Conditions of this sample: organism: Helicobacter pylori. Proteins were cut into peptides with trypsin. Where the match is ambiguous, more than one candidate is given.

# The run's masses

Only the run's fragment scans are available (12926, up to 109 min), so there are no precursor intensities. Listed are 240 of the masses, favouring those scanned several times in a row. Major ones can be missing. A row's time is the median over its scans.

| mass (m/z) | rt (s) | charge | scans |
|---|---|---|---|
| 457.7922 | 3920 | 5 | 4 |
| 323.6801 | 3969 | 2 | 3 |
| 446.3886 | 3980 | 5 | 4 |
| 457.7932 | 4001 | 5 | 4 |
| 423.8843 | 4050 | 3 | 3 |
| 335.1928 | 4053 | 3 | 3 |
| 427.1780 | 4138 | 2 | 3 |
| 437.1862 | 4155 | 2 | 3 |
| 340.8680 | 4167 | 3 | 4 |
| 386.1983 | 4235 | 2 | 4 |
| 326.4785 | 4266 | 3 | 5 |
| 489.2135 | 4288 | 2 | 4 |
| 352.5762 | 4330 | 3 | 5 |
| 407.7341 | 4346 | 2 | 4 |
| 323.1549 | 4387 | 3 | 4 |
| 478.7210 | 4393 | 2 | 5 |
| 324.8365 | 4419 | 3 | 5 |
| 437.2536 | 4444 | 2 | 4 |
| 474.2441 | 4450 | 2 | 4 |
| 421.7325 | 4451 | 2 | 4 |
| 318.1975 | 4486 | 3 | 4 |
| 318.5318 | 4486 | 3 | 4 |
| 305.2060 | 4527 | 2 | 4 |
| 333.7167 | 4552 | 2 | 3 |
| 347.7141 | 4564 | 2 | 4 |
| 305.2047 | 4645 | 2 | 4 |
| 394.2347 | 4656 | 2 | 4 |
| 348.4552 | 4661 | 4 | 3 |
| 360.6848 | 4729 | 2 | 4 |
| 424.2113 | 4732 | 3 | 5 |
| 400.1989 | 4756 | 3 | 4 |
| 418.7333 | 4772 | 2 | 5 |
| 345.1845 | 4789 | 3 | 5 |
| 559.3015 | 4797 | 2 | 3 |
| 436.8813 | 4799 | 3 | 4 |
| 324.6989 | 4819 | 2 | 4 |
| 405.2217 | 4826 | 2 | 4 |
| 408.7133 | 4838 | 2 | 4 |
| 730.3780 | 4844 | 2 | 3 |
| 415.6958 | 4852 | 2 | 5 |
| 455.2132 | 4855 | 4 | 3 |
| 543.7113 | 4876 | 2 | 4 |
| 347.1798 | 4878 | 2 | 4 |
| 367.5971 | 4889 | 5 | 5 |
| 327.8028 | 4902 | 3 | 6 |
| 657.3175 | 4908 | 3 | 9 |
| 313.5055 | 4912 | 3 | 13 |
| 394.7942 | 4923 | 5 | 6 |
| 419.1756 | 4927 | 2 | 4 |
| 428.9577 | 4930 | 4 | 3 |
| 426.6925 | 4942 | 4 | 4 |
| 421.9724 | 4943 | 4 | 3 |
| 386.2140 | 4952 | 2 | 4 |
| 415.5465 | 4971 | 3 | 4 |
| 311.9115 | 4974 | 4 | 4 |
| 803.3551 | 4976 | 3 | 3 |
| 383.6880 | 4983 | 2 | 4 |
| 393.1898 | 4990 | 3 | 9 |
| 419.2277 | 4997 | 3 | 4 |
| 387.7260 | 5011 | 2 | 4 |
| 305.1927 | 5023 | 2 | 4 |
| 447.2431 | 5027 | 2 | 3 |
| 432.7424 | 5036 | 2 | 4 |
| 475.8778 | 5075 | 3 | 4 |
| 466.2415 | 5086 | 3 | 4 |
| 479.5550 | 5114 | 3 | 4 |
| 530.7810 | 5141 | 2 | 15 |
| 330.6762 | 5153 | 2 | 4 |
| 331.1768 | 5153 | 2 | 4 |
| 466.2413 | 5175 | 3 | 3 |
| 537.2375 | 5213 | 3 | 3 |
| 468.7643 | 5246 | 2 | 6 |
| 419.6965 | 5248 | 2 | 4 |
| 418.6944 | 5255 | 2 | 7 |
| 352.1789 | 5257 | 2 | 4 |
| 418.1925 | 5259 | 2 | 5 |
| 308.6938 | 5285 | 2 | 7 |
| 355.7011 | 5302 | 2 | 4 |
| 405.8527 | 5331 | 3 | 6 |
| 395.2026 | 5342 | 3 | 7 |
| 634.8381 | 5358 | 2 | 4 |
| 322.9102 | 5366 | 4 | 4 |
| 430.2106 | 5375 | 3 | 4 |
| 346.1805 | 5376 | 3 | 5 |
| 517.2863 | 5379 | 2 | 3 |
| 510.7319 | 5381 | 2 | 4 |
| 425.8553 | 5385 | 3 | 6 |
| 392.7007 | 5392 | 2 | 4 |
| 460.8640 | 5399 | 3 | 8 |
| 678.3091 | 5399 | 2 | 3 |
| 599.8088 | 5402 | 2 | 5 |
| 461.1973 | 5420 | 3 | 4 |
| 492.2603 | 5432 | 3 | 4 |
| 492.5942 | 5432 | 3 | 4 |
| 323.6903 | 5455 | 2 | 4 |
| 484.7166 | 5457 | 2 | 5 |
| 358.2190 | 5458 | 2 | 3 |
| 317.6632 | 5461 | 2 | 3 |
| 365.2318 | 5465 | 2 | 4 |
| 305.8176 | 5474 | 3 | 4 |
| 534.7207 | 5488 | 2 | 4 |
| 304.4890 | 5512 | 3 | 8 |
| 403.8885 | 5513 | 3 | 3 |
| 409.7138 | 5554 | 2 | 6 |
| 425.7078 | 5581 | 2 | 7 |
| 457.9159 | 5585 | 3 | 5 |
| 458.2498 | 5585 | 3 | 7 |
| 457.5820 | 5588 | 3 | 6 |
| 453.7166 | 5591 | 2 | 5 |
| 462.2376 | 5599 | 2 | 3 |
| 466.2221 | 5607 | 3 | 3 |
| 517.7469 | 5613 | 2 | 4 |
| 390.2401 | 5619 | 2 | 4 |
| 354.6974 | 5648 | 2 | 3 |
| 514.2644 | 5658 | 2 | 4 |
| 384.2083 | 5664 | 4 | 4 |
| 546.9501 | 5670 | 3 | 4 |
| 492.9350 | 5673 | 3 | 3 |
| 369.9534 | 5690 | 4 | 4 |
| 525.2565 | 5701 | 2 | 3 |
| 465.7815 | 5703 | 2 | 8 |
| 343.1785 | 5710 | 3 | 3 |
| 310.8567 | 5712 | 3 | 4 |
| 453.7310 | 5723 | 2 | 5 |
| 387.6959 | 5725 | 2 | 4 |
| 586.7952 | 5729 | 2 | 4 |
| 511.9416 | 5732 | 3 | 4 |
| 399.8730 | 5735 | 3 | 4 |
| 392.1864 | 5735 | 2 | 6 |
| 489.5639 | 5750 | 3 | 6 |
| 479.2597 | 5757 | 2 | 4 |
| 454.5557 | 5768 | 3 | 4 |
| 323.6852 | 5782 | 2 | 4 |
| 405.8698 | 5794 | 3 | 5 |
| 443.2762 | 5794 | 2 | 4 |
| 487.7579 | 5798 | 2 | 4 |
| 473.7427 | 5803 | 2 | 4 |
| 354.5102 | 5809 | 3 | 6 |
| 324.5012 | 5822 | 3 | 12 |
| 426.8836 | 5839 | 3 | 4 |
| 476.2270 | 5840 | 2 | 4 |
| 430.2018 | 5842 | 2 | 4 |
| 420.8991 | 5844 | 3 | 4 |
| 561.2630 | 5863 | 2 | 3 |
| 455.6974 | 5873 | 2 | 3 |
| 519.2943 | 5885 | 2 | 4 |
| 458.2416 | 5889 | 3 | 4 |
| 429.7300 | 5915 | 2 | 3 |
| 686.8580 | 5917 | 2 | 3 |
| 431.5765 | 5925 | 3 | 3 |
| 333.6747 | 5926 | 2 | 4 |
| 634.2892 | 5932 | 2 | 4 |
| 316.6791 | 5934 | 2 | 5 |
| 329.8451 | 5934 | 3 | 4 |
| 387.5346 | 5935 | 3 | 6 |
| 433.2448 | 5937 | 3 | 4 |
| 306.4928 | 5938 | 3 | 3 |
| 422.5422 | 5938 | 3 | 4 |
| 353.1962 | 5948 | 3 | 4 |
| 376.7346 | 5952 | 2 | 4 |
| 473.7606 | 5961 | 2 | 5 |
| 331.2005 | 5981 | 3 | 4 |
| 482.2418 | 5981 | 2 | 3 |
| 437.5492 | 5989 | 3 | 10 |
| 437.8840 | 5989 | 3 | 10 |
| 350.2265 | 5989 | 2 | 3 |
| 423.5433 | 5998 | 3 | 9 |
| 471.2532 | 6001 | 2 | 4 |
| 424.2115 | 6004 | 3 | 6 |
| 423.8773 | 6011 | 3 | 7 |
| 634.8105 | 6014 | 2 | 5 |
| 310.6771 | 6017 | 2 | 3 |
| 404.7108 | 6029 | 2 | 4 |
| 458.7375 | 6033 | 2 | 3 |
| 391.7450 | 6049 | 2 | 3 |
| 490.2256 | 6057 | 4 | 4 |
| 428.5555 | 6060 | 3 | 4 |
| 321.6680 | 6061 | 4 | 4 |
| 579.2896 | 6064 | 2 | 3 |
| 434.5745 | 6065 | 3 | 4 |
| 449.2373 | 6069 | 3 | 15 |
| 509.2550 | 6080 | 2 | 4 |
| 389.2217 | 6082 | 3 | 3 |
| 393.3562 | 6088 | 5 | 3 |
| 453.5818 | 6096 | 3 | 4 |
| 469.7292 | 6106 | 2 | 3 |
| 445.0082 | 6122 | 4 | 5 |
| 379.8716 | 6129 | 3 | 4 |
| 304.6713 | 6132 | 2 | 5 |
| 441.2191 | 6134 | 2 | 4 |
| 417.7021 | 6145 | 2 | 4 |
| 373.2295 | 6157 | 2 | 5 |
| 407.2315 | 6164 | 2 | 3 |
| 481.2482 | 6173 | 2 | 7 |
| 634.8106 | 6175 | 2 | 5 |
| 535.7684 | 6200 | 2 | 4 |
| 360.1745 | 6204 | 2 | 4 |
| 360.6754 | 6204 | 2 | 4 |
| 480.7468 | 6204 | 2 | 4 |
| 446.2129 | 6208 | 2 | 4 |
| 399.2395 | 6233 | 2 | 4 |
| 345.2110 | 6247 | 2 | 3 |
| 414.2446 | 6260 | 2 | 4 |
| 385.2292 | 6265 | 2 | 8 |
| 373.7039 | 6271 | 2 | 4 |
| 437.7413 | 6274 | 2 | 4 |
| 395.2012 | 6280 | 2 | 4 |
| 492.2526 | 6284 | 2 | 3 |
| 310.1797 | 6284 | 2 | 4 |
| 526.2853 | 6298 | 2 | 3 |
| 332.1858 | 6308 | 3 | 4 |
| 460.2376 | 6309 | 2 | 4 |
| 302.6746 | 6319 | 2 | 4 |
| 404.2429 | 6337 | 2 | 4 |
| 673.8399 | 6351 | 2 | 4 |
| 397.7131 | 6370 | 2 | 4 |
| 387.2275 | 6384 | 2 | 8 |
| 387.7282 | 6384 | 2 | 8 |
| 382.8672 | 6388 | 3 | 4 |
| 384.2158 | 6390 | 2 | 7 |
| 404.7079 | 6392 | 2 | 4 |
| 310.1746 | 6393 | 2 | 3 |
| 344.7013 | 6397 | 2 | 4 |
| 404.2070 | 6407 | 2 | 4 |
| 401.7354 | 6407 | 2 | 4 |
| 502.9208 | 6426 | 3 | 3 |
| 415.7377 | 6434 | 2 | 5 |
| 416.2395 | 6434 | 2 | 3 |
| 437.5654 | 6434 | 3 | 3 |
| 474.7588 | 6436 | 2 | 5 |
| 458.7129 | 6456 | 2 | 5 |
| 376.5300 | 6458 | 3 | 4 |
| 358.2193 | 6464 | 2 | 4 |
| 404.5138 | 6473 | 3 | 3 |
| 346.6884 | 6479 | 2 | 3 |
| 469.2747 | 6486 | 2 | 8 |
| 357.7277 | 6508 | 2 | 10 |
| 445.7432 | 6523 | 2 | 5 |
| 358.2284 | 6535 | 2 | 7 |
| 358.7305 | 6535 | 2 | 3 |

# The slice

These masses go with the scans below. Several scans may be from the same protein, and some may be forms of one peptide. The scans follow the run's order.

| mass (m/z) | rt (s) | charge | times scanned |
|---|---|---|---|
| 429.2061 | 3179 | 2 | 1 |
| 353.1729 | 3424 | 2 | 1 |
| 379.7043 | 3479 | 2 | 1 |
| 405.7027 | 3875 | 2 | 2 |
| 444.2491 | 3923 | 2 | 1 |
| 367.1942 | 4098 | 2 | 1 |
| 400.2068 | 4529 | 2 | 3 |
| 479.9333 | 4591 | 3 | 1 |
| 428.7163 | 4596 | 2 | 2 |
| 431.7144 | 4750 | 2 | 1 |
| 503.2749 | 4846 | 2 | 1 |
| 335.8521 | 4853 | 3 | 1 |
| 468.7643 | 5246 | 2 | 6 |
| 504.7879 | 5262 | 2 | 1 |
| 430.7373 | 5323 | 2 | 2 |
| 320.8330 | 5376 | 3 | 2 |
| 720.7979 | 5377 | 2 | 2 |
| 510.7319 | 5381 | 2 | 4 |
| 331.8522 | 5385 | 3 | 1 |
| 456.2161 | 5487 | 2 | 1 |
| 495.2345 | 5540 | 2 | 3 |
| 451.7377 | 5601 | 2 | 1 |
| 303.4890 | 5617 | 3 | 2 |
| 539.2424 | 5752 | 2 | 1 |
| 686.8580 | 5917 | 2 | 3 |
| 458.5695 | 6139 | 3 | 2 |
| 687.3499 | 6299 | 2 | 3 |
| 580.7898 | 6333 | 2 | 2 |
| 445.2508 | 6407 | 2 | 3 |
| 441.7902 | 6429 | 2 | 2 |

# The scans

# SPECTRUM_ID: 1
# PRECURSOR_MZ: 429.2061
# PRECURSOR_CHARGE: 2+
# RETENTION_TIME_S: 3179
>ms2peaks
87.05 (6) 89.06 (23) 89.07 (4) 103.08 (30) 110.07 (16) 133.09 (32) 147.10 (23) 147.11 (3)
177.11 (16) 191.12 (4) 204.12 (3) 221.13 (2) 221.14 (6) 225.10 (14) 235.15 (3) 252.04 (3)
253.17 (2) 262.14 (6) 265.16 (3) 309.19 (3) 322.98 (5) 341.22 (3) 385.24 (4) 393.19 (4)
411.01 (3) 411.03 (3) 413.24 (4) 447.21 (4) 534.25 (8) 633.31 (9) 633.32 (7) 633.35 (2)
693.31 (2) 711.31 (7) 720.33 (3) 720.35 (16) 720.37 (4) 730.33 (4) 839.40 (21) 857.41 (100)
Candidates:
  HSVSANDK [99%]
From: Protein disulfide-isomerase DsbK (dsbK, A0A7K1NYD7)
Ion assignments: 857.41 precursor | 110.07 Imm-H | 720.35 y(7) | 225.10 b(2) | 534.25 y(5) | 633.32 y(6) | 711.31 b(7) | 262.14 y(2) | 447.21 y(4) | 393.19 b(4)-18 | 147.11 y(1)

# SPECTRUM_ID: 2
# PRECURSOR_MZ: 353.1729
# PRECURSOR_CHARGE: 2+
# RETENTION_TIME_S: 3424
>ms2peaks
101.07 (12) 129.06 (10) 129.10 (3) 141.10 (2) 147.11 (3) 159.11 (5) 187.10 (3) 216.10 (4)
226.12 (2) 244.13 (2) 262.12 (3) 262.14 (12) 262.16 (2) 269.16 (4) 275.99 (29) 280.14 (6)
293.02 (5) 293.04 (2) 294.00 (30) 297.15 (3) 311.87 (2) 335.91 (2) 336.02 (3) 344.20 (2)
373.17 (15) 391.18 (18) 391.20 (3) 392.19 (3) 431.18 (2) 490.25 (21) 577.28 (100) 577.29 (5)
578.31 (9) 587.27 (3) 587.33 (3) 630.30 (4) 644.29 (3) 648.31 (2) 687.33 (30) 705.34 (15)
Candidates:
  GASVEDK [99%]
From: Protein disulfide-isomerase DsbK (dsbK, A0A7K1NYD7)
Ion assignments: 577.28 y(5) | 490.25 y(4) | 391.18 y(3) | 373.17 y(3)-18 | 262.14 y(2) | 129.06 b(2) | 280.14 y(5)-18^2 | 159.11 internal-SV-28 | 630.30 y(6)-18 | 216.10 b(3) | 147.11 y(1) | 187.10 internal-SV | 297.15 b(4)-18 | 244.13 y(2)-18 | 431.18 internal-SVED

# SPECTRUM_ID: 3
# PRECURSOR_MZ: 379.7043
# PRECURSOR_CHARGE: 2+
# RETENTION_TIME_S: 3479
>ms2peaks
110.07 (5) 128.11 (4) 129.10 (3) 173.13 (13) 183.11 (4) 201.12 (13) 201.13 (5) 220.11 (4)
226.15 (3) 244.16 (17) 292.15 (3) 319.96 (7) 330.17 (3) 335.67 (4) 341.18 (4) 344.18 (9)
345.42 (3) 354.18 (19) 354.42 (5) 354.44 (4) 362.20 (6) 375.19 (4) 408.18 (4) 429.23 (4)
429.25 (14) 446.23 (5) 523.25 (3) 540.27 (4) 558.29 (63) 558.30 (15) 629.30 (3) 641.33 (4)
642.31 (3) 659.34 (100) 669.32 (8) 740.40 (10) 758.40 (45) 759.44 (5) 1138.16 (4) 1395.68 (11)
Candidates:
  VTEANPK [99%]
From: RNA-binding protein (EGM89_01780, A0AB74KNA1)
Ion assignments: 659.34 y(6) | 558.29 y(5) | 758.40 precursor | 244.16 y(2) | 429.25 y(4) | 173.13 a(2) | 183.11 b(2)-18 | 641.33 y(6)-18 | 341.18 y(3)-17 | 330.17 b(3) | 129.10 y(1)-18 | 642.31 y(6)-17

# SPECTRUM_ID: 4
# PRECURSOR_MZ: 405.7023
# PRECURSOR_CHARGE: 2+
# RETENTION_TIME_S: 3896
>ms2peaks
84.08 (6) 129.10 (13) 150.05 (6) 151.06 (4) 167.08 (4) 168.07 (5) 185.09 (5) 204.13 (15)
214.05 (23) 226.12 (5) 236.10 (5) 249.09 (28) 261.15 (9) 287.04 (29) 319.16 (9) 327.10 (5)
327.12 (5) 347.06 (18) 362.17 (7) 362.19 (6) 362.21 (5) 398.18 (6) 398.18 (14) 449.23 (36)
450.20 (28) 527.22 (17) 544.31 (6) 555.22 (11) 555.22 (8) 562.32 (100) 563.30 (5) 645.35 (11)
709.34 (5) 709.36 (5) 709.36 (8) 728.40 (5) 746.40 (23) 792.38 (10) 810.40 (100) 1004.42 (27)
Candidates:
  TM(ox)LSTNK [99%]
From: Outer membrane protein (EGW01_03460, A0A3N5D0Z8)
Ion assignments: 810.40 precursor | 562.32 y(5) | 449.23 y(4) | 249.09 b(2) | 129.10 y(1)-18 | 645.35 y(6)-64 | 261.15 y(2) | 362.17 b(3) | 544.31 y(5)-18 | 362.21 y(3) | 185.09 b(2)-64 | 709.36 y(6)

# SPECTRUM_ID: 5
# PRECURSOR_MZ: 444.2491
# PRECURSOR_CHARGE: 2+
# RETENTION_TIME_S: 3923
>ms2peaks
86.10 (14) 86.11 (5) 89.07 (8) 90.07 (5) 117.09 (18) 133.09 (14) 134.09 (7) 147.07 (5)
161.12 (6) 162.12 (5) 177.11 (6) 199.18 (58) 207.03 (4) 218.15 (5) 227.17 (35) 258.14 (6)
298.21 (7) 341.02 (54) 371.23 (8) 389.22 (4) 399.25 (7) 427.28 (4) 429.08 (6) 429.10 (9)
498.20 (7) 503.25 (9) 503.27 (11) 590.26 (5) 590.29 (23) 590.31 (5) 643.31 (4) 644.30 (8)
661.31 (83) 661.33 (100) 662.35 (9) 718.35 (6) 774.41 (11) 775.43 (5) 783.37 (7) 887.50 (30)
Candidates:
  IIASGGNQK [99%]
From: Fructose-1,6-bisphosphatase class 1 (fbp, A0A0L0Q431)
Ion assignments: 661.33 y(7) | 199.18 a(2) | 227.17 b(2) | 590.29 y(6) | 86.10 Imm-L/I | 774.41 y(8) | 503.25 y(5) | 644.30 y(7)-17 | 298.21 b(3) | 258.14 y(2)-17 | 643.31 y(7)-18 | 389.22 y(3)

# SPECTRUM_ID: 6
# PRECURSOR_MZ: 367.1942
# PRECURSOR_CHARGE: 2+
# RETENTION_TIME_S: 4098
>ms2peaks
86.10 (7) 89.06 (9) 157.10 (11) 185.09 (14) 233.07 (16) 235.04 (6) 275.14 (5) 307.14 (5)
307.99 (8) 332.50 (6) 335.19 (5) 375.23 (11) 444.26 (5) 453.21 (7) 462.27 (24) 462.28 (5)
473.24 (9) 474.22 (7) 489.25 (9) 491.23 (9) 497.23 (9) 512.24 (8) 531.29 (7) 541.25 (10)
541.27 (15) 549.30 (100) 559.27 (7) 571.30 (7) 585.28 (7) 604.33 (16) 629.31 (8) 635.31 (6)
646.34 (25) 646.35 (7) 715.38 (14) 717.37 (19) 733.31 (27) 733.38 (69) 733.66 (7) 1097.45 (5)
Candidates:
  SPSSISR [99%]
From: Acriflavin resistance protein (BB432_06425, A0AAX0RJK8)
Ion assignments: 549.30 y(5) | 733.38 precursor | 462.27 y(4) | 185.09 b(2) | 375.23 y(3) | 157.10 a(2) | 531.29 y(5)-18 | 559.27 b(6) | 646.35 y(6) | 444.26 y(4)-18

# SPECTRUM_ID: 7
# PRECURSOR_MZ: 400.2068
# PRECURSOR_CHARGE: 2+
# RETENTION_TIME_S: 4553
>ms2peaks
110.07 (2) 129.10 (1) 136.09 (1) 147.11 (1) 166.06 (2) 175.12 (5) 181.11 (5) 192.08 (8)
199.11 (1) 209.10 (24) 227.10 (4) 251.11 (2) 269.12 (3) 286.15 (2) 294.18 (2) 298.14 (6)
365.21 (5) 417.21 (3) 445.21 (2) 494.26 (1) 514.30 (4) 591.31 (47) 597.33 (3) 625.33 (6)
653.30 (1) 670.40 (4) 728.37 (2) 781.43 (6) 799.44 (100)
Candidates:
  AHPEAFK [99%]
From: ABC transporter substrate-binding protein (HG562_07875, A0AAE7TS00)
Ion assignments: 591.31 y(5) | 209.10 b(2) | 298.14 internal-PEA | 181.11 a(2) | 365.21 y(3) | 110.07 Imm-H | 294.18 y(2) | 728.37 y(6) | 494.26 y(4) | 129.10 y(1)-18 | 653.30 b(6) | 147.11 y(1)

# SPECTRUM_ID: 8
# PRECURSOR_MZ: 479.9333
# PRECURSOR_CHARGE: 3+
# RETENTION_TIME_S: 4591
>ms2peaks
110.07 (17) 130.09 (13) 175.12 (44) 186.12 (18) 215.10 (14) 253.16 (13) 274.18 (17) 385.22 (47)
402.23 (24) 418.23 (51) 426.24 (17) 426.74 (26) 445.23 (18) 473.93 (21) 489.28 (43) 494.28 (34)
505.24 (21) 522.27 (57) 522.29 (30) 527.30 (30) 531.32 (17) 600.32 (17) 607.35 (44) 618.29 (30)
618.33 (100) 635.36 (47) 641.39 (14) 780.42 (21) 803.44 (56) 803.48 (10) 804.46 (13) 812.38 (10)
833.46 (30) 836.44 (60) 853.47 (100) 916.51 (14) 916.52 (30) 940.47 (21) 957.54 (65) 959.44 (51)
Candidates:
  LRDHLK(cam)ENTVR [60%]
  LRDHLKE(cam)NTVR [15%]
The peaks do not settle the modification site.
From: Protein disulfide-isomerase DsbK (dsbK, A0A7K1NYD7), if the peptide is right
Ion assignments, assuming the first: 618.33 y(5) | 522.27 b(4) | 803.44 y(6) | 385.22 b(3) | 635.36 b(5) | 175.12 y(1) | 489.28 y(4) | 494.28 a(4) | 527.30 y(8)^2 | 916.52 y(7) | 402.23 b(6)-17^2 | 505.24 b(4)-17 | 473.93 precursor-18^3 | 110.07 Imm-H | 600.32 y(5)-18

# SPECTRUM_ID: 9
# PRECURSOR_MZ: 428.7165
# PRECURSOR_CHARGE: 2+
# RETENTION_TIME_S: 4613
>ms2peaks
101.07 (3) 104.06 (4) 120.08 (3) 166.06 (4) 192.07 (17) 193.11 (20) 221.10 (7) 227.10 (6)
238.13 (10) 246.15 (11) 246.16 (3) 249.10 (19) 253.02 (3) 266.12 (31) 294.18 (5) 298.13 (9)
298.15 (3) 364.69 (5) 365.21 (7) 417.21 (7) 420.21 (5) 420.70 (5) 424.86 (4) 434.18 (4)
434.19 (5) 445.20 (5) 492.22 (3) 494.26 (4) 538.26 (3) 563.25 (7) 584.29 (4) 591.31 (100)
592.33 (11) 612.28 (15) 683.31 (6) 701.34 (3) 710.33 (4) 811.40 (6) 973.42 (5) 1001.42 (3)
Compared with scan 7, the neutral mass is about 57.02 Da heavier. Recurring here: that scan's y(2), y(3), y(4) and y(5). Moved by the same mass: that scan's b(2) to 266.12, b(6) to 710.33.
Candidates:
  (cam)-AHPEAFK [75%]
  AH(cam)PEAFK [5%]
The peaks do not settle the modification site.
From: ABC transporter substrate-binding protein (HG562_07875, A0AAE7TS00)
Ion assignments, assuming the first: 591.31 y(5) | 266.12 b(2) | 238.13 a(2) | 365.21 y(3) | 563.25 b(5) | 227.10 internal-PE | 364.69 y(6)^2 | 294.18 y(2) | 445.20 internal-PEAF | 420.21 precursor-17^2 | 494.26 y(4) | 710.33 b(6) | 492.22 b(4) | 101.07 a(1)

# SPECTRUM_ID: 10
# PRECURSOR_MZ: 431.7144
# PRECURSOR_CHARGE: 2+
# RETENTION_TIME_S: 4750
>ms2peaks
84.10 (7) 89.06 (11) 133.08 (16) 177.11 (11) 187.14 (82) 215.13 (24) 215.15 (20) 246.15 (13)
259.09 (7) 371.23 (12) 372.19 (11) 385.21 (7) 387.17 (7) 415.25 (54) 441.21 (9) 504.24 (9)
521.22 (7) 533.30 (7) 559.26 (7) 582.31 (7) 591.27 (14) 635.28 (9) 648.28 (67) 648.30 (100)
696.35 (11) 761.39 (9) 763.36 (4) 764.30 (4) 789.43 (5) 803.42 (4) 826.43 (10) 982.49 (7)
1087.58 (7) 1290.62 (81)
Candidates:
  TLGSEEAR [99%]
From: Flagellar motor switch protein FliG (fliG, A0A7K1NYP5)
Ion assignments: 648.30 y(6) | 187.14 a(2) | 591.27 y(5) | 246.15 y(2) | 372.19 y(7)-18^2 | 504.24 y(4) | 761.39 y(7)

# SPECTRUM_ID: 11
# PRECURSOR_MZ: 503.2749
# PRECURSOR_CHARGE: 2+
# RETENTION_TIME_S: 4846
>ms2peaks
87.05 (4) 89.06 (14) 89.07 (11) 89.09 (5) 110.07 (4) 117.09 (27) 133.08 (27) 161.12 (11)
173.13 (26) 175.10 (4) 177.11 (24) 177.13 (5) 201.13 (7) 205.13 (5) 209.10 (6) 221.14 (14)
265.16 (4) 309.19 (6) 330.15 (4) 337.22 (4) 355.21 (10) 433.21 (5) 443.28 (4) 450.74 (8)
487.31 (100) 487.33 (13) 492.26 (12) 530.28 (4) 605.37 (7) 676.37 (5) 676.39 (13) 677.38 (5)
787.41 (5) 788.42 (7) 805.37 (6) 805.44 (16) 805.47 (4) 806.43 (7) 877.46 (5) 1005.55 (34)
Candidates:
  SLEALHHAK [99%]
From: Pyridoxal phosphate-dependent aminotransferase family protein (HGK51_02940, A0ABD7CBT9)
Ion assignments: 1005.55 precursor | 173.13 a(2) | 805.44 y(7) | 676.39 y(6) | 492.26 y(4) | 355.21 y(3) | 788.42 b(7) | 787.41 y(7)-18 | 110.07 Imm-H

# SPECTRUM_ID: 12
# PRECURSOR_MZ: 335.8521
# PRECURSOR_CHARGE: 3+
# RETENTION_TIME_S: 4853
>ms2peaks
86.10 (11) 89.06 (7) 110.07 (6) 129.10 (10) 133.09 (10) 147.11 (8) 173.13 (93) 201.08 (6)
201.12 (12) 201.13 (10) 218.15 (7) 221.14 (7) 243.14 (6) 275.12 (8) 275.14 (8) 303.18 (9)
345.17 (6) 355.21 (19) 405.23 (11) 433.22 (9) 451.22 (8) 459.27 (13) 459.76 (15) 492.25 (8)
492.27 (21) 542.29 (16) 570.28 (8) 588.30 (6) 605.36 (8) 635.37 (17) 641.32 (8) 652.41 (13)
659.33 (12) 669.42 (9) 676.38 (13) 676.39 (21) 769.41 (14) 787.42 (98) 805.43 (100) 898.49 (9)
The same neutral mass as scan 11, in a different charge state and at about the same time. Shared peaks include scan 11's y(3), y(4), y(6) and y(7).
Candidates:
  SLEALHHAK [99%]
From: Pyridoxal phosphate-dependent aminotransferase family protein (HGK51_02940, A0ABD7CBT9)
Ion assignments: 805.43 y(7) | 787.42 y(7)-18 | 173.13 a(2) | 676.39 y(6) | 492.27 y(4) | 355.21 y(3) | 459.76 y(8)^2 | 86.10 Imm-L/I | 129.10 y(1)-18 | 303.18 y(5)^2 | 605.36 y(5) | 147.11 y(1) | 218.15 y(2) | 110.07 Imm-H

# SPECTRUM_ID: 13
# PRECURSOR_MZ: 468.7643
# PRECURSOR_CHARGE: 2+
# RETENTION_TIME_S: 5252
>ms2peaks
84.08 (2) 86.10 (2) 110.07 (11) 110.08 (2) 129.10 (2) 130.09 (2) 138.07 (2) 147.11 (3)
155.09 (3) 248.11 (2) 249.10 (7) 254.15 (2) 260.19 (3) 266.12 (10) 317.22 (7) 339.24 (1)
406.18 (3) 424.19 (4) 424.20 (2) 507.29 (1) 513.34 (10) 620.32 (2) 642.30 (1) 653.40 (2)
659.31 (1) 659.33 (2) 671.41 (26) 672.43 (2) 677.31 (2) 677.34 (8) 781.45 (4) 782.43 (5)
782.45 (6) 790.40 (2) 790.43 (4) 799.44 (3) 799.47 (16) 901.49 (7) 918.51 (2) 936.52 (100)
Candidates:
  HQGTPVGLK [99%]
From: Large ribosomal subunit protein bL25 (rplY, Q9ZJC4)
Ion assignments: 936.52 precursor | 671.41 y(7) | 799.47 y(8) | 110.07 Imm-H | 513.34 y(5) | 266.12 b(2) | 677.34 b(7) | 249.10 b(2)-17 | 317.22 y(3) | 782.43 y(8)-17 | 790.43 b(8) | 781.45 y(8)-18 | 424.19 b(4) | 147.11 y(1) | 406.18 b(4)-18 | 260.19 y(2) | 130.09 y(1)-17 | 653.40 y(7)-18 | 129.10 y(1)-18 | 86.10 Imm-L/I | 620.32 b(6) | 659.33 b(7)-18 | 248.11 b(2)-18 | 84.08 Imm-K-17 | 254.15 internal-PVG

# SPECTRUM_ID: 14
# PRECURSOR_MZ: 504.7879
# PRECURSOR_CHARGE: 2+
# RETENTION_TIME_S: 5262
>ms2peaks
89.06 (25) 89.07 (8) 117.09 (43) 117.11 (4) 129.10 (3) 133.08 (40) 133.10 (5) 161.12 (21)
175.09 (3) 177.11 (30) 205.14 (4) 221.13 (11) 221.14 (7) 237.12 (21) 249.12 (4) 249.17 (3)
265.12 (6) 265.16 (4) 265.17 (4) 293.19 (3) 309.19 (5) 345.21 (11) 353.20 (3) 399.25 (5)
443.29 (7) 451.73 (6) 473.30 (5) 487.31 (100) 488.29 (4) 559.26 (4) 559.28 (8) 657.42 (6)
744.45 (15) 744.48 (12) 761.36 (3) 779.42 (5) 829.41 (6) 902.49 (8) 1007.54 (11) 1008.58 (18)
Candidates:
  TYSAIKPTK [90%]
From: M23 family metallopeptidase (RGC53_03905, A0AAW8XGP6)
Ion assignments: 237.12 a(2) | 744.45 y(7) | 345.21 y(3) | 657.42 y(6) | 265.12 b(2) | 473.30 y(4)

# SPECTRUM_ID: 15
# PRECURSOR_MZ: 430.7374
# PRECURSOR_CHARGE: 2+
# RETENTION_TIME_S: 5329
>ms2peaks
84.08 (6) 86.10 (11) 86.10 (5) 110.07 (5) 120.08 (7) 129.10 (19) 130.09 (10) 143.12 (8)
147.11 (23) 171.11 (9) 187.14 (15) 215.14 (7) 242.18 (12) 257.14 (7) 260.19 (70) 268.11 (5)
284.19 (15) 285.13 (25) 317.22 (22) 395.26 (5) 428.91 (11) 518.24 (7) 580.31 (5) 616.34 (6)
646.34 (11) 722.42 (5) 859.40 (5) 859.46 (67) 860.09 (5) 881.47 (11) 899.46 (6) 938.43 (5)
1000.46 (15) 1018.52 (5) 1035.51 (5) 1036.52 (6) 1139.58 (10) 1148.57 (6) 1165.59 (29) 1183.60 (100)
Candidates: no reliable match

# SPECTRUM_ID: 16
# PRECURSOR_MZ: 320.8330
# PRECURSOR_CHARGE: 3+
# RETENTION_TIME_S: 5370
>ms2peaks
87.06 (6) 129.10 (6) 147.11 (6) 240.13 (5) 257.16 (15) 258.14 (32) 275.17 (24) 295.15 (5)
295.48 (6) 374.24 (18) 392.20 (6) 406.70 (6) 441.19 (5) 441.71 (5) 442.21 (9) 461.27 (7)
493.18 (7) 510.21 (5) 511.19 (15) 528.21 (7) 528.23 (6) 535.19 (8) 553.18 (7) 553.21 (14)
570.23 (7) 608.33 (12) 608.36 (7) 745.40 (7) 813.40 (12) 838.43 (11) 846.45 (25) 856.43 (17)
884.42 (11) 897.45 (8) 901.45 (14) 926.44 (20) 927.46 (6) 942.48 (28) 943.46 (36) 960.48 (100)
Candidates:
  NTHFSVQK [99%]
From: RNA pseudouridylate synthase (HGK51_04665, A0ABD7CCZ5)
Ion assignments: 960.48 precursor | 258.14 y(2)-17 | 846.45 y(7) | 275.17 y(2) | 374.24 y(3) | 257.16 y(2)-18 | 608.33 y(5) | 570.23 b(5)-17 | 745.40 y(6) | 461.27 y(4) | 129.10 y(1)-18 | 147.11 y(1)

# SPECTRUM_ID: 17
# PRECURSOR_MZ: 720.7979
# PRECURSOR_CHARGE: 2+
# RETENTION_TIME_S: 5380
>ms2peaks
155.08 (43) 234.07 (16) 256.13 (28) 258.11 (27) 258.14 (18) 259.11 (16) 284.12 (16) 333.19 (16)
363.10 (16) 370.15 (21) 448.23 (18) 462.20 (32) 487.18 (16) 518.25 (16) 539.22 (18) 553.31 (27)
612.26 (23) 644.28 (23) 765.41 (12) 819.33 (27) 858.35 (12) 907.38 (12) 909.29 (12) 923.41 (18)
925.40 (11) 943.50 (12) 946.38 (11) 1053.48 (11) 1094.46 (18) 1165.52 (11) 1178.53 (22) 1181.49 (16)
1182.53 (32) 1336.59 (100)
Candidates: no peptide assigned

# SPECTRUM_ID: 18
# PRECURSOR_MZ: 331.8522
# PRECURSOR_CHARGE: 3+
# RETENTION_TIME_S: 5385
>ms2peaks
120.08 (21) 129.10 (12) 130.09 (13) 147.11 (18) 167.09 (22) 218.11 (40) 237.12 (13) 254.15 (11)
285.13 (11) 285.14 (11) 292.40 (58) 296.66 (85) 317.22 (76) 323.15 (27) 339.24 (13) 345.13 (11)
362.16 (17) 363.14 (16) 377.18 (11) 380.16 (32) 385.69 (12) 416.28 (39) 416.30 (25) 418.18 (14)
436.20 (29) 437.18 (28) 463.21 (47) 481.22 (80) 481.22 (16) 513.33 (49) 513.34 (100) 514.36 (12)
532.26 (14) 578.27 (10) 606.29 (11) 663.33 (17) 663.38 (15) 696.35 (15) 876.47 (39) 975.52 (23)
Relative to scan 13, this peptide measures about 57.02 Da heavier. Recurring here: that scan's y(1), y(3) and y(5). Moved by the same mass: scan 13's b(2) to 323.15, b(4) to 481.22.
Candidates:
  (cam)-HQGTPVGLK [70%]
From: Large ribosomal subunit protein bL25 (rplY, Q9ZJC4), if the peptide is right
Ion assignments: 513.34 y(5) | 481.22 b(4) | 317.22 y(3) | 463.21 b(4)-18 | 416.28 y(4) | 380.16 b(3) | 323.15 b(2) | 167.09 a(1) | 147.11 y(1) | 362.16 b(3)-18 | 363.14 b(3)-17 | 130.09 y(1)-17 | 129.10 y(1)-18 | 254.15 internal-PVG | 578.27 b(5)

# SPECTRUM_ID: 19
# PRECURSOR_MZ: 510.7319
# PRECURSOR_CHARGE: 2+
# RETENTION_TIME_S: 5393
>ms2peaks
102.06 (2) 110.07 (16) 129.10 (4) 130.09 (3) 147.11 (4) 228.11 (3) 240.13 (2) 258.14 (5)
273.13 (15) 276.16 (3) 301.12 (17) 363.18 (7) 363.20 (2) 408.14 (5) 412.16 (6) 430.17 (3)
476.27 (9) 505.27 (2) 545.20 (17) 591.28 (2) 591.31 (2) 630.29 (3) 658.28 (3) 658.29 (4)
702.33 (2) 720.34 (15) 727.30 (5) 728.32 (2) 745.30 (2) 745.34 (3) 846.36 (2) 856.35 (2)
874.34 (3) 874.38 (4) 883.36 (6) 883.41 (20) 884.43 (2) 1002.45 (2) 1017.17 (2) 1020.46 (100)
Candidates:
  HYEDLSEK [99%]
From: M3 family oligoendopeptidase (F7218_01730, A0A7K1NZH6)
Ion assignments: 883.41 y(7) | 545.20 b(4) | 301.12 b(2) | 110.07 Imm-H | 273.13 a(2) | 720.34 y(6) | 476.27 y(4) | 363.18 y(3) | 412.16 b(3)-18 | 727.30 b(6)-18 | 258.14 y(2)-18 | 408.14 internal-YED | 147.11 y(1) | 276.16 y(2) | 874.34 b(7) | 658.28 b(5) | 130.09 y(1)-17 | 430.17 b(3) | 856.35 b(7)-18 | 591.31 y(5) | 745.30 b(6) | 702.33 y(6)-18

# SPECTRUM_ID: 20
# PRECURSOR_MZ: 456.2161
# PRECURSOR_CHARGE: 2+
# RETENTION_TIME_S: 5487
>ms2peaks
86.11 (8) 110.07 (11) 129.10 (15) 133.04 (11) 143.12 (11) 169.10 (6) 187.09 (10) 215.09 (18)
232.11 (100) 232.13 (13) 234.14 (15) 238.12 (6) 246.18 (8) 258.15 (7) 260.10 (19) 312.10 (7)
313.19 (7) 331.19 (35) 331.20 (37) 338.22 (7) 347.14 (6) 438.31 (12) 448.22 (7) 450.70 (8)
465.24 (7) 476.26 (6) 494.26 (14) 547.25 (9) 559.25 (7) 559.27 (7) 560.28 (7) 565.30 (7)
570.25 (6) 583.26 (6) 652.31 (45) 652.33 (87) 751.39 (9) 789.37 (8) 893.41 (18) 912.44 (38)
Candidates:
  C(cam)VSAYPSK [99%]
From: Pseudaminic acid synthase (pseI, O24980)
Ion assignments: 232.11 a(2) | 652.33 y(6) | 331.20 y(3) | 260.10 b(2) | 494.26 y(4) | 133.04 a(1) | 751.39 y(7) | 258.15 internal-VSA | 313.19 y(3)-18 | 565.30 y(5) | 347.14 b(3) | 476.26 y(4)-18

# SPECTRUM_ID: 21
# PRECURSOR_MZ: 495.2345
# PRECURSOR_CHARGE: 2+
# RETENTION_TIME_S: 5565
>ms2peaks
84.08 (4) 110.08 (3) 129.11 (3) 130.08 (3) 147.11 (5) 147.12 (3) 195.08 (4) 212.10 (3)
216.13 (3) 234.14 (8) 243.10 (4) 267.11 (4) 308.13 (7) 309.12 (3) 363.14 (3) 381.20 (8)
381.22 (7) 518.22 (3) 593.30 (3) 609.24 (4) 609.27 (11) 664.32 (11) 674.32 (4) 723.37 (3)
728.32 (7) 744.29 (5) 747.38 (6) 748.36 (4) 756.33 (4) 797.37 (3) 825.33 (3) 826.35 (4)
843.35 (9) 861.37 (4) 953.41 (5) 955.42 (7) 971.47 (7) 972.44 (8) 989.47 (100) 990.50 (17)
Candidates:
  HENFSEVK [90%]
From: J domain-containing protein (HK440_07380, A0AAE7AST0)
Ion assignments: 989.47 precursor | 843.35 b(7) | 308.13 b(5)^2 | 744.29 b(6) | 84.08 Imm-K-17 | 826.35 b(7)-17 | 267.11 b(2) | 363.14 b(3)-18 | 723.37 y(6)

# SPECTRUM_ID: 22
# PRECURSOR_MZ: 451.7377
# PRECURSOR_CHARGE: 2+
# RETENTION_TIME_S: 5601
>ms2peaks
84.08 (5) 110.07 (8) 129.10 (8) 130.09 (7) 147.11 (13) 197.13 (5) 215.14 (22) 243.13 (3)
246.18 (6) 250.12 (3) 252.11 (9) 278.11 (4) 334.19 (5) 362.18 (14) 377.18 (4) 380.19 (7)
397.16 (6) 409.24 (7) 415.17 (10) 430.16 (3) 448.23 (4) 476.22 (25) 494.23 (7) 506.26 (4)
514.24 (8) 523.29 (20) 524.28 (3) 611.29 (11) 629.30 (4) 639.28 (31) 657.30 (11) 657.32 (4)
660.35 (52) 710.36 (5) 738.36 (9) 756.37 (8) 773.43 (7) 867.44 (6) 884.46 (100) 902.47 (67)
Candidates:
  ELHNYVK [99%]
From: a variant or close relative of Thioredoxin fold domain-containing protein (HGK51_05095, A0ABD7CDU5)
Ion assignments: 902.47 precursor | 660.35 y(5) | 639.28 b(5)-18 | 476.22 b(4)-18 | 215.14 a(2) | 523.29 y(4) | 362.18 b(3)-18 | 147.11 y(1) | 657.30 b(5) | 415.17 internal-HNY | 252.11 internal-HN | 738.36 b(6)-18 | 514.24 internal-HNYV | 129.10 y(1)-18 | 756.37 b(6) | 110.07 Imm-H | 494.23 b(4) | 380.19 b(3) | 130.09 y(1)-17 | 409.24 y(3) | 773.43 y(6) | 246.18 y(2) | 629.30 a(5) | 377.18 internal-NYV | 278.11 internal-NY | 506.26 y(4)-17 | 243.13 b(2) | 250.12 internal-NY-28

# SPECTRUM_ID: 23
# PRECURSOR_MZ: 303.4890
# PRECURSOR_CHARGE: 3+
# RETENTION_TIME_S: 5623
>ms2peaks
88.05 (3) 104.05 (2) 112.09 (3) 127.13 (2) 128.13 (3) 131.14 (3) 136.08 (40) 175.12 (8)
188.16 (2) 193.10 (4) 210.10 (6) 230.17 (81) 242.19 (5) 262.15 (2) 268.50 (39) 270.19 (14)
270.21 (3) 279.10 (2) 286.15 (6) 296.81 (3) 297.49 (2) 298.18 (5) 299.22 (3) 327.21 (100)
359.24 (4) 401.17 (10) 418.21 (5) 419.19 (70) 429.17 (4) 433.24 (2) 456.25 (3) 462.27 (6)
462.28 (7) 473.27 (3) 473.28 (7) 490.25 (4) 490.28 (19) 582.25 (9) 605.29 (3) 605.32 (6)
Candidates:
  RLGYDER [80%]
From: Cyclopropane fatty acid synthase (cfaS, A0AAW8XGQ5), if the peptide is right
Ion assignments: 327.21 b(3) | 419.19 y(3) | 136.08 Imm-Y | 490.28 b(4) | 270.19 b(2) | 401.17 y(3)-18 | 582.25 y(4) | 175.12 y(1) | 462.28 a(4) | 210.10 y(3)^2 | 286.15 y(2)-18 | 242.19 a(2) | 299.22 a(3) | 279.10 internal-YD | 297.49 precursor-18^3

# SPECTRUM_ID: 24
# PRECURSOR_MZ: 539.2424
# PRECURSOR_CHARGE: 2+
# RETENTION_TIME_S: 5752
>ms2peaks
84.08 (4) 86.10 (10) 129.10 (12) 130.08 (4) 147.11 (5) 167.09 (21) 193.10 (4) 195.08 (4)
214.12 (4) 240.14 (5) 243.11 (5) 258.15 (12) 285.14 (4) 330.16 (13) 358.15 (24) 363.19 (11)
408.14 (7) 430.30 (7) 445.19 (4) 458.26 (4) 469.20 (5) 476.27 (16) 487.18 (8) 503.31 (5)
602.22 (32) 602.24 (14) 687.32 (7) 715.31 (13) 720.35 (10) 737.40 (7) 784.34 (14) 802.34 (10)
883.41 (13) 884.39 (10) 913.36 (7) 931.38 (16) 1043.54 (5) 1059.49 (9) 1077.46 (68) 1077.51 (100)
Against scan 19, this peptide measures about 57.02 Da heavier. The peaks in common include that scan's y(1), y(3), y(4), y(6) and y(7). Moved by the same mass: that scan's b(2) to 358.15, b(4) to 602.22, b(5) to 715.31, b(6) to 802.34, b(7) to 931.38.
Candidates:
  H(cam)YEDLSEK [80%]
  (cam)-HYEDLSEK [10%]
The peaks do not settle the modification site.
From: M3 family oligoendopeptidase (F7218_01730, A0A7K1NZH6)
Ion assignments, assuming the first: 602.22 b(4) | 358.15 b(2) | 167.09 a(1) | 931.38 b(7) | 476.27 y(4) | 784.34 b(6)-18 | 715.31 b(5) | 330.16 a(2) | 883.41 y(7) | 258.15 y(2)-18 | 363.19 y(3) | 720.35 y(6) | 802.34 b(6) | 86.10 Imm-L/I | 408.14 internal-YED | 913.36 b(7)-18 | 147.11 y(1) | 458.26 y(4)-18

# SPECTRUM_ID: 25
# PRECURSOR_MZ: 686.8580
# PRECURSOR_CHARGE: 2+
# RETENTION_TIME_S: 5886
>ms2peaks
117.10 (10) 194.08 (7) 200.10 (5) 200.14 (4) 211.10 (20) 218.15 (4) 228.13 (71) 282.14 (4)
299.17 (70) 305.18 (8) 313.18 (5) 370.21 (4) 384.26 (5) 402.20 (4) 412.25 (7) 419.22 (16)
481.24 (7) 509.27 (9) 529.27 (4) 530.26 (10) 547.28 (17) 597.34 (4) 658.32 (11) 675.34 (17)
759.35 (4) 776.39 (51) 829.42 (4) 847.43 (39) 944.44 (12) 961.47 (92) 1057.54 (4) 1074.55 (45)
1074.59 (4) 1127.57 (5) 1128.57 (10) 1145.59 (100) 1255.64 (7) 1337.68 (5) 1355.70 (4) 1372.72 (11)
Candidates:
  VQALNATQQNSAK [99%]
From: Protein disulfide-isomerase DsbK (dsbK, A0A7K1NYD7)
Ion assignments: 1145.59 y(11) | 961.47 y(9) | 228.13 b(2) | 299.17 b(3) | 776.39 y(7) | 1074.55 y(10) | 847.43 y(8) | 211.10 b(2)-17 | 675.34 y(6) | 547.28 y(5) | 419.22 y(4) | 944.44 y(9)-17 | 658.32 y(6)-17 | 1372.72 precursor | 1128.57 y(11)-17 | 530.26 y(5)-17 | 509.27 b(5)-17 | 305.18 y(3) | 481.24 y(9)^2 | 412.25 b(4) | 1255.64 y(12)-18 | 313.18 internal-QAL | 1127.57 y(11)-18 | 384.26 a(4) | 200.10 internal-QA | 282.14 b(3)-17 | 200.14 a(2) | 597.34 b(6) | 829.42 y(8)-18 | 529.27 y(5)-18 | 370.21 internal-ALNA | 402.20 y(4)-17 | 218.15 y(2)

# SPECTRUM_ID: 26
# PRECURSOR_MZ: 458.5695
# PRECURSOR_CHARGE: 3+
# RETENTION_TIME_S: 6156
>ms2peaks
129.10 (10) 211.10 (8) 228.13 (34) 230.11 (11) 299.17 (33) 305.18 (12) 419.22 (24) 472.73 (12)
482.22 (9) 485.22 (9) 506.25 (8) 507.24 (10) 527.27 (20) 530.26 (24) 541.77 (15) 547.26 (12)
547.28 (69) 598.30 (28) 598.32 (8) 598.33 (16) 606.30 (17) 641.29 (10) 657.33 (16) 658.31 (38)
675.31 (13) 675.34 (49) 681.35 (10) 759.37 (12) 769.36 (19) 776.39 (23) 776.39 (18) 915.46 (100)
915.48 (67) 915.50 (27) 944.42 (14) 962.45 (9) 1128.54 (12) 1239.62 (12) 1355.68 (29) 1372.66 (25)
Compared with scan 25, this peptide measures about 0.99 Da heavier. Recurring here: scan 25's b(2), b(3), y(3), y(4), y(5), y(6) and y(7). Moved by the same mass: that scan's b(6) to 598.32, y(9) to 962.45.
Candidates:
  VQALN(deam)ATQQNSAK [95%]
From: Protein disulfide-isomerase DsbK (dsbK, A0A7K1NYD7)
Ion assignments: 547.28 y(5) | 675.34 y(6) | 658.31 y(6)-17 | 228.13 b(2) | 299.17 b(3) | 419.22 y(4) | 530.26 y(5)-17 | 776.39 y(7) | 657.33 y(6)-18 | 1128.54 y(11)-18 | 305.18 y(3) | 759.37 y(7)-17 | 472.73 y(9)-18^2 | 230.11 internal-TQ | 681.35 b(7)-18 | 129.10 y(1)-18 | 962.45 y(9) | 598.32 b(6)

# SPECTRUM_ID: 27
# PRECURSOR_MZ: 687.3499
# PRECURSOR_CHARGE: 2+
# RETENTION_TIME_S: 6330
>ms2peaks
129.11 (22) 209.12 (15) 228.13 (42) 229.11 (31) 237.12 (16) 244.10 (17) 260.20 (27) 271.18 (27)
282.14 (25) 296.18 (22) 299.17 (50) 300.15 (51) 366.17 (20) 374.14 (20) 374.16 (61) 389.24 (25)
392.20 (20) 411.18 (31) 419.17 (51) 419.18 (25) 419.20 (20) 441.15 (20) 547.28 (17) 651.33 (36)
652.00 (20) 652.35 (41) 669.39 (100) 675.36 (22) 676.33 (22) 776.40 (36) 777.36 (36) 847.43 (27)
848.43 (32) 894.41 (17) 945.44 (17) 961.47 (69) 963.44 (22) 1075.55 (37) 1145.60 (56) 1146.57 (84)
Candidates:
  VQALN(deam)ATQQNSAK [30%]
  VQ(deam)ALNATQQNSAK [20%]
The peaks do not settle the modification site.
From: Protein disulfide-isomerase DsbK (dsbK, A0A7K1NYD7), if the peptide is right
Ion assignments, assuming the first: 1146.57 y(11) | 300.15 internal-ALN(deam) | 299.17 b(3) | 228.13 b(2) | 1075.55 y(10) | 776.40 y(7) | 271.18 a(3) | 847.43 y(8) | 282.14 b(3)-17 | 675.36 y(6) | 945.44 y(9)-17 | 547.28 y(5)

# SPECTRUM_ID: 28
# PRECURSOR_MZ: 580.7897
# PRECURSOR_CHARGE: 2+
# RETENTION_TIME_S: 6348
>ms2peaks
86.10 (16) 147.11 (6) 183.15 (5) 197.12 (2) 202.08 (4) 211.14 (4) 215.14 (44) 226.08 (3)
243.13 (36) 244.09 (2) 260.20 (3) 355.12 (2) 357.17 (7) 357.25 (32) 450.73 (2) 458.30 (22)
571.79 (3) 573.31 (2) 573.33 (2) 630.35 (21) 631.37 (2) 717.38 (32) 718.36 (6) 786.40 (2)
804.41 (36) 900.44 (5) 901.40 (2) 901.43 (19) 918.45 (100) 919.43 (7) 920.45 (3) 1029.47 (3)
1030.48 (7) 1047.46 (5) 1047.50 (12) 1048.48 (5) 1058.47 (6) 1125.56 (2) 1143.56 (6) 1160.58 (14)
Candidates:
  LENSSGDTPIK [99%]
From: Fructose-1,6-bisphosphatase class 1 (fbp, A0A0L0Q431)
Ion assignments: 918.45 y(9) | 215.14 a(2) | 243.13 b(2) | 804.41 y(8) | 357.25 y(3) | 717.38 y(7) | 458.30 y(4) | 630.35 y(6) | 901.43 y(9)-17 | 1160.58 precursor | 1047.50 y(10) | 357.17 b(3) | 1030.48 y(10)-17 | 147.11 y(1) | 183.15 internal-PI-28 | 900.44 y(9)-18 | 202.08 internal-NS | 211.14 internal-PI | 226.08 internal-EN-18 | 260.20 y(2) | 1029.47 y(10)-18 | 571.79 precursor-18^2 | 244.09 internal-EN | 786.40 y(8)-18 | 901.40 b(9) | 450.73 y(9)-18^2

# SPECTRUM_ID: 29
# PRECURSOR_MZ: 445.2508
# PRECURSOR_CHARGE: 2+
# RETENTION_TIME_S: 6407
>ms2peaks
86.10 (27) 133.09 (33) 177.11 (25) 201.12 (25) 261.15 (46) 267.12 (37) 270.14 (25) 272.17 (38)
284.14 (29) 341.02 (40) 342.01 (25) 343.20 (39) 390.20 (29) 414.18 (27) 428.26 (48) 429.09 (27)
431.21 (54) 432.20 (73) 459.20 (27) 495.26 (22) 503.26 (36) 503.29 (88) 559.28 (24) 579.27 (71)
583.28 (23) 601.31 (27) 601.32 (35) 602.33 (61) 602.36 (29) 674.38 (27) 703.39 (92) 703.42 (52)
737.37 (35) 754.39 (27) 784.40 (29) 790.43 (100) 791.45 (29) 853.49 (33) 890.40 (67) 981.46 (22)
Candidates:
  VSTVLENK [99%]
From: Flagellar motor switch protein FliG (fliG, A0A7K1NYP5)
Ion assignments: 790.43 y(7) | 703.39 y(6) | 503.29 y(4) | 261.15 y(2) | 343.20 y(6)-18^2 | 602.36 y(5) | 390.20 y(3) | 86.10 Imm-L/I | 270.14 b(3)-18

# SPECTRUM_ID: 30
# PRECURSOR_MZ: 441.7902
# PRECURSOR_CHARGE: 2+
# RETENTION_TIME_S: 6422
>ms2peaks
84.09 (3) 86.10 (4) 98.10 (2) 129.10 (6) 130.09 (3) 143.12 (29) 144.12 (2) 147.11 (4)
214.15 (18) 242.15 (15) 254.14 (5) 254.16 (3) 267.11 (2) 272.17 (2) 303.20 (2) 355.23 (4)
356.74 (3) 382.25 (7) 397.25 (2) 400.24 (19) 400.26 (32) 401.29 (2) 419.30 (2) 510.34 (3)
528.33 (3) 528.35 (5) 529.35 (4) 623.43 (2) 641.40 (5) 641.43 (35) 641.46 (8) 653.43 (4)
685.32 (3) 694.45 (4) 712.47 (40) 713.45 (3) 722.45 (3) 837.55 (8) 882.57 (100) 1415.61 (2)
Candidates:
  (cam)-IALKPGVK [80%]
From: Uncharacterized protein (DD776_06450, A0A496J811), if the peptide is right
Ion assignments: 882.57 precursor | 712.47 y(7) | 641.43 y(6) | 400.26 y(4) | 143.12 a(1) | 214.15 a(2) | 242.15 b(2) | 129.10 y(1)-18 | 528.35 y(5) | 355.23 b(3) | 147.11 y(1) | 130.09 y(1)-17 | 356.74 y(7)^2 | 303.20 y(3)

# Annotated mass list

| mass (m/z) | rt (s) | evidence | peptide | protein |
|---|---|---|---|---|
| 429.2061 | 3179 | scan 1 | HSVSANDK | dsbK |
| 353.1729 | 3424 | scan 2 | GASVEDK | dsbK |
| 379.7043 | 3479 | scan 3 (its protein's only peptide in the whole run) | VTEANPK | RNA-binding protein (A0AB74KNA1) (rests on one peptide) |
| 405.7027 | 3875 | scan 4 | TM(ox)LSTNK | Outer membrane protein (A0A3N5D0Z8) |
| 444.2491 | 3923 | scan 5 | IIASGGNQK | fbp |
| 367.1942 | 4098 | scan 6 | SPSSISR | Acriflavin resistance protein (A0AAX0RJK8) |
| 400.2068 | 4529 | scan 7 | AHPEAFK | ABC transporter substrate-binding protein (A0AAE7TS00) |
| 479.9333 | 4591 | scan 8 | LRDHLK(cam)ENTVR (uncertain) | dsbK, if the peptide is right |
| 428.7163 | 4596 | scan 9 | (cam)-AHPEAFK (site uncertain) | ABC transporter substrate-binding protein (A0AAE7TS00) |
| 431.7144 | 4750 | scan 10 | TLGSEEAR | fliG |
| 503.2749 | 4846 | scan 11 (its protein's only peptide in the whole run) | SLEALHHAK | Pyridoxal phosphate-dependent aminotransferase family protein (A0ABD7CBT9) (rests on one peptide) |
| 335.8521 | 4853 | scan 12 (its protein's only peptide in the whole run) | SLEALHHAK | Pyridoxal phosphate-dependent aminotransferase family protein (A0ABD7CBT9) (rests on one peptide) |
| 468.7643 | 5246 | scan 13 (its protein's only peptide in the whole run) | HQGTPVGLK | rplY (rests on one peptide) |
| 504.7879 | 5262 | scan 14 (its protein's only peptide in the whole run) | TYSAIKPTK | M23 family metallopeptidase (A0AAW8XGP6) (rests on one peptide) |
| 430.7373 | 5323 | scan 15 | unlabelled | - |
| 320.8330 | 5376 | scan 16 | NTHFSVQK | RNA pseudouridylate synthase (A0ABD7CCZ5) |
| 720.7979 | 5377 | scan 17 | unlabelled | - |
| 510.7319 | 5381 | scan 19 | HYEDLSEK | M3 family oligoendopeptidase (A0A7K1NZH6) |
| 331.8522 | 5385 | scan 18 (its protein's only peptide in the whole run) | (cam)-HQGTPVGLK (uncertain) | rplY, if the peptide is right (rests on one peptide) |
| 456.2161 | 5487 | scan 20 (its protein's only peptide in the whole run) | C(cam)VSAYPSK | pseI (rests on one peptide) |
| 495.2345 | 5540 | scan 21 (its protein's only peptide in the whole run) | HENFSEVK | J domain-containing protein (A0AAE7AST0) (rests on one peptide) |
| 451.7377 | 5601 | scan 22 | ELHNYVK | a variant or close relative of Thioredoxin fold domain-containing protein (A0ABD7CDU5) |
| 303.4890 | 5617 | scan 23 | RLGYDER (uncertain) | cfaS, if the peptide is right |
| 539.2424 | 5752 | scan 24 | H(cam)YEDLSEK (site uncertain) | M3 family oligoendopeptidase (A0A7K1NZH6) |
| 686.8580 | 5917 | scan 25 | VQALNATQQNSAK | dsbK |
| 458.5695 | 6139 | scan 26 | VQALN(deam)ATQQNSAK | dsbK |
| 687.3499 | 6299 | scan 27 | VQALN(deam)ATQQNSAK (only a guess) | dsbK, if the peptide is right |
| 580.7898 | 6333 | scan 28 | LENSSGDTPIK | fbp |
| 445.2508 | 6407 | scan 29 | VSTVLENK | fliG |
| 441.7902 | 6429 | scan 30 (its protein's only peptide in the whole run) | (cam)-IALKPGVK (uncertain) | Uncharacterized protein (A0A496J811), if the peptide is right (rests on one peptide) |

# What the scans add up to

- Scans 1, 2, 25 and 26: 3 peptides of Protein disulfide-isomerase DsbK (dsbK, A0A7K1NYD7). These scans cover residues 22-29, 111-123 and 208-214 of its 265 residues. Scans 8 and 27 may belong here too.
- Scans 5 and 28: 2 peptides of Fructose-1,6-bisphosphatase class 1 (fbp, A0A0L0Q431). These scans cover residues 43-53 and 171-179 of its 290 residues.
- Scans 10 and 29: 2 peptides of Flagellar motor switch protein FliG (fliG, A0A7K1NYP5). These scans cover residues 96-103 and 187-194 of its 343 residues.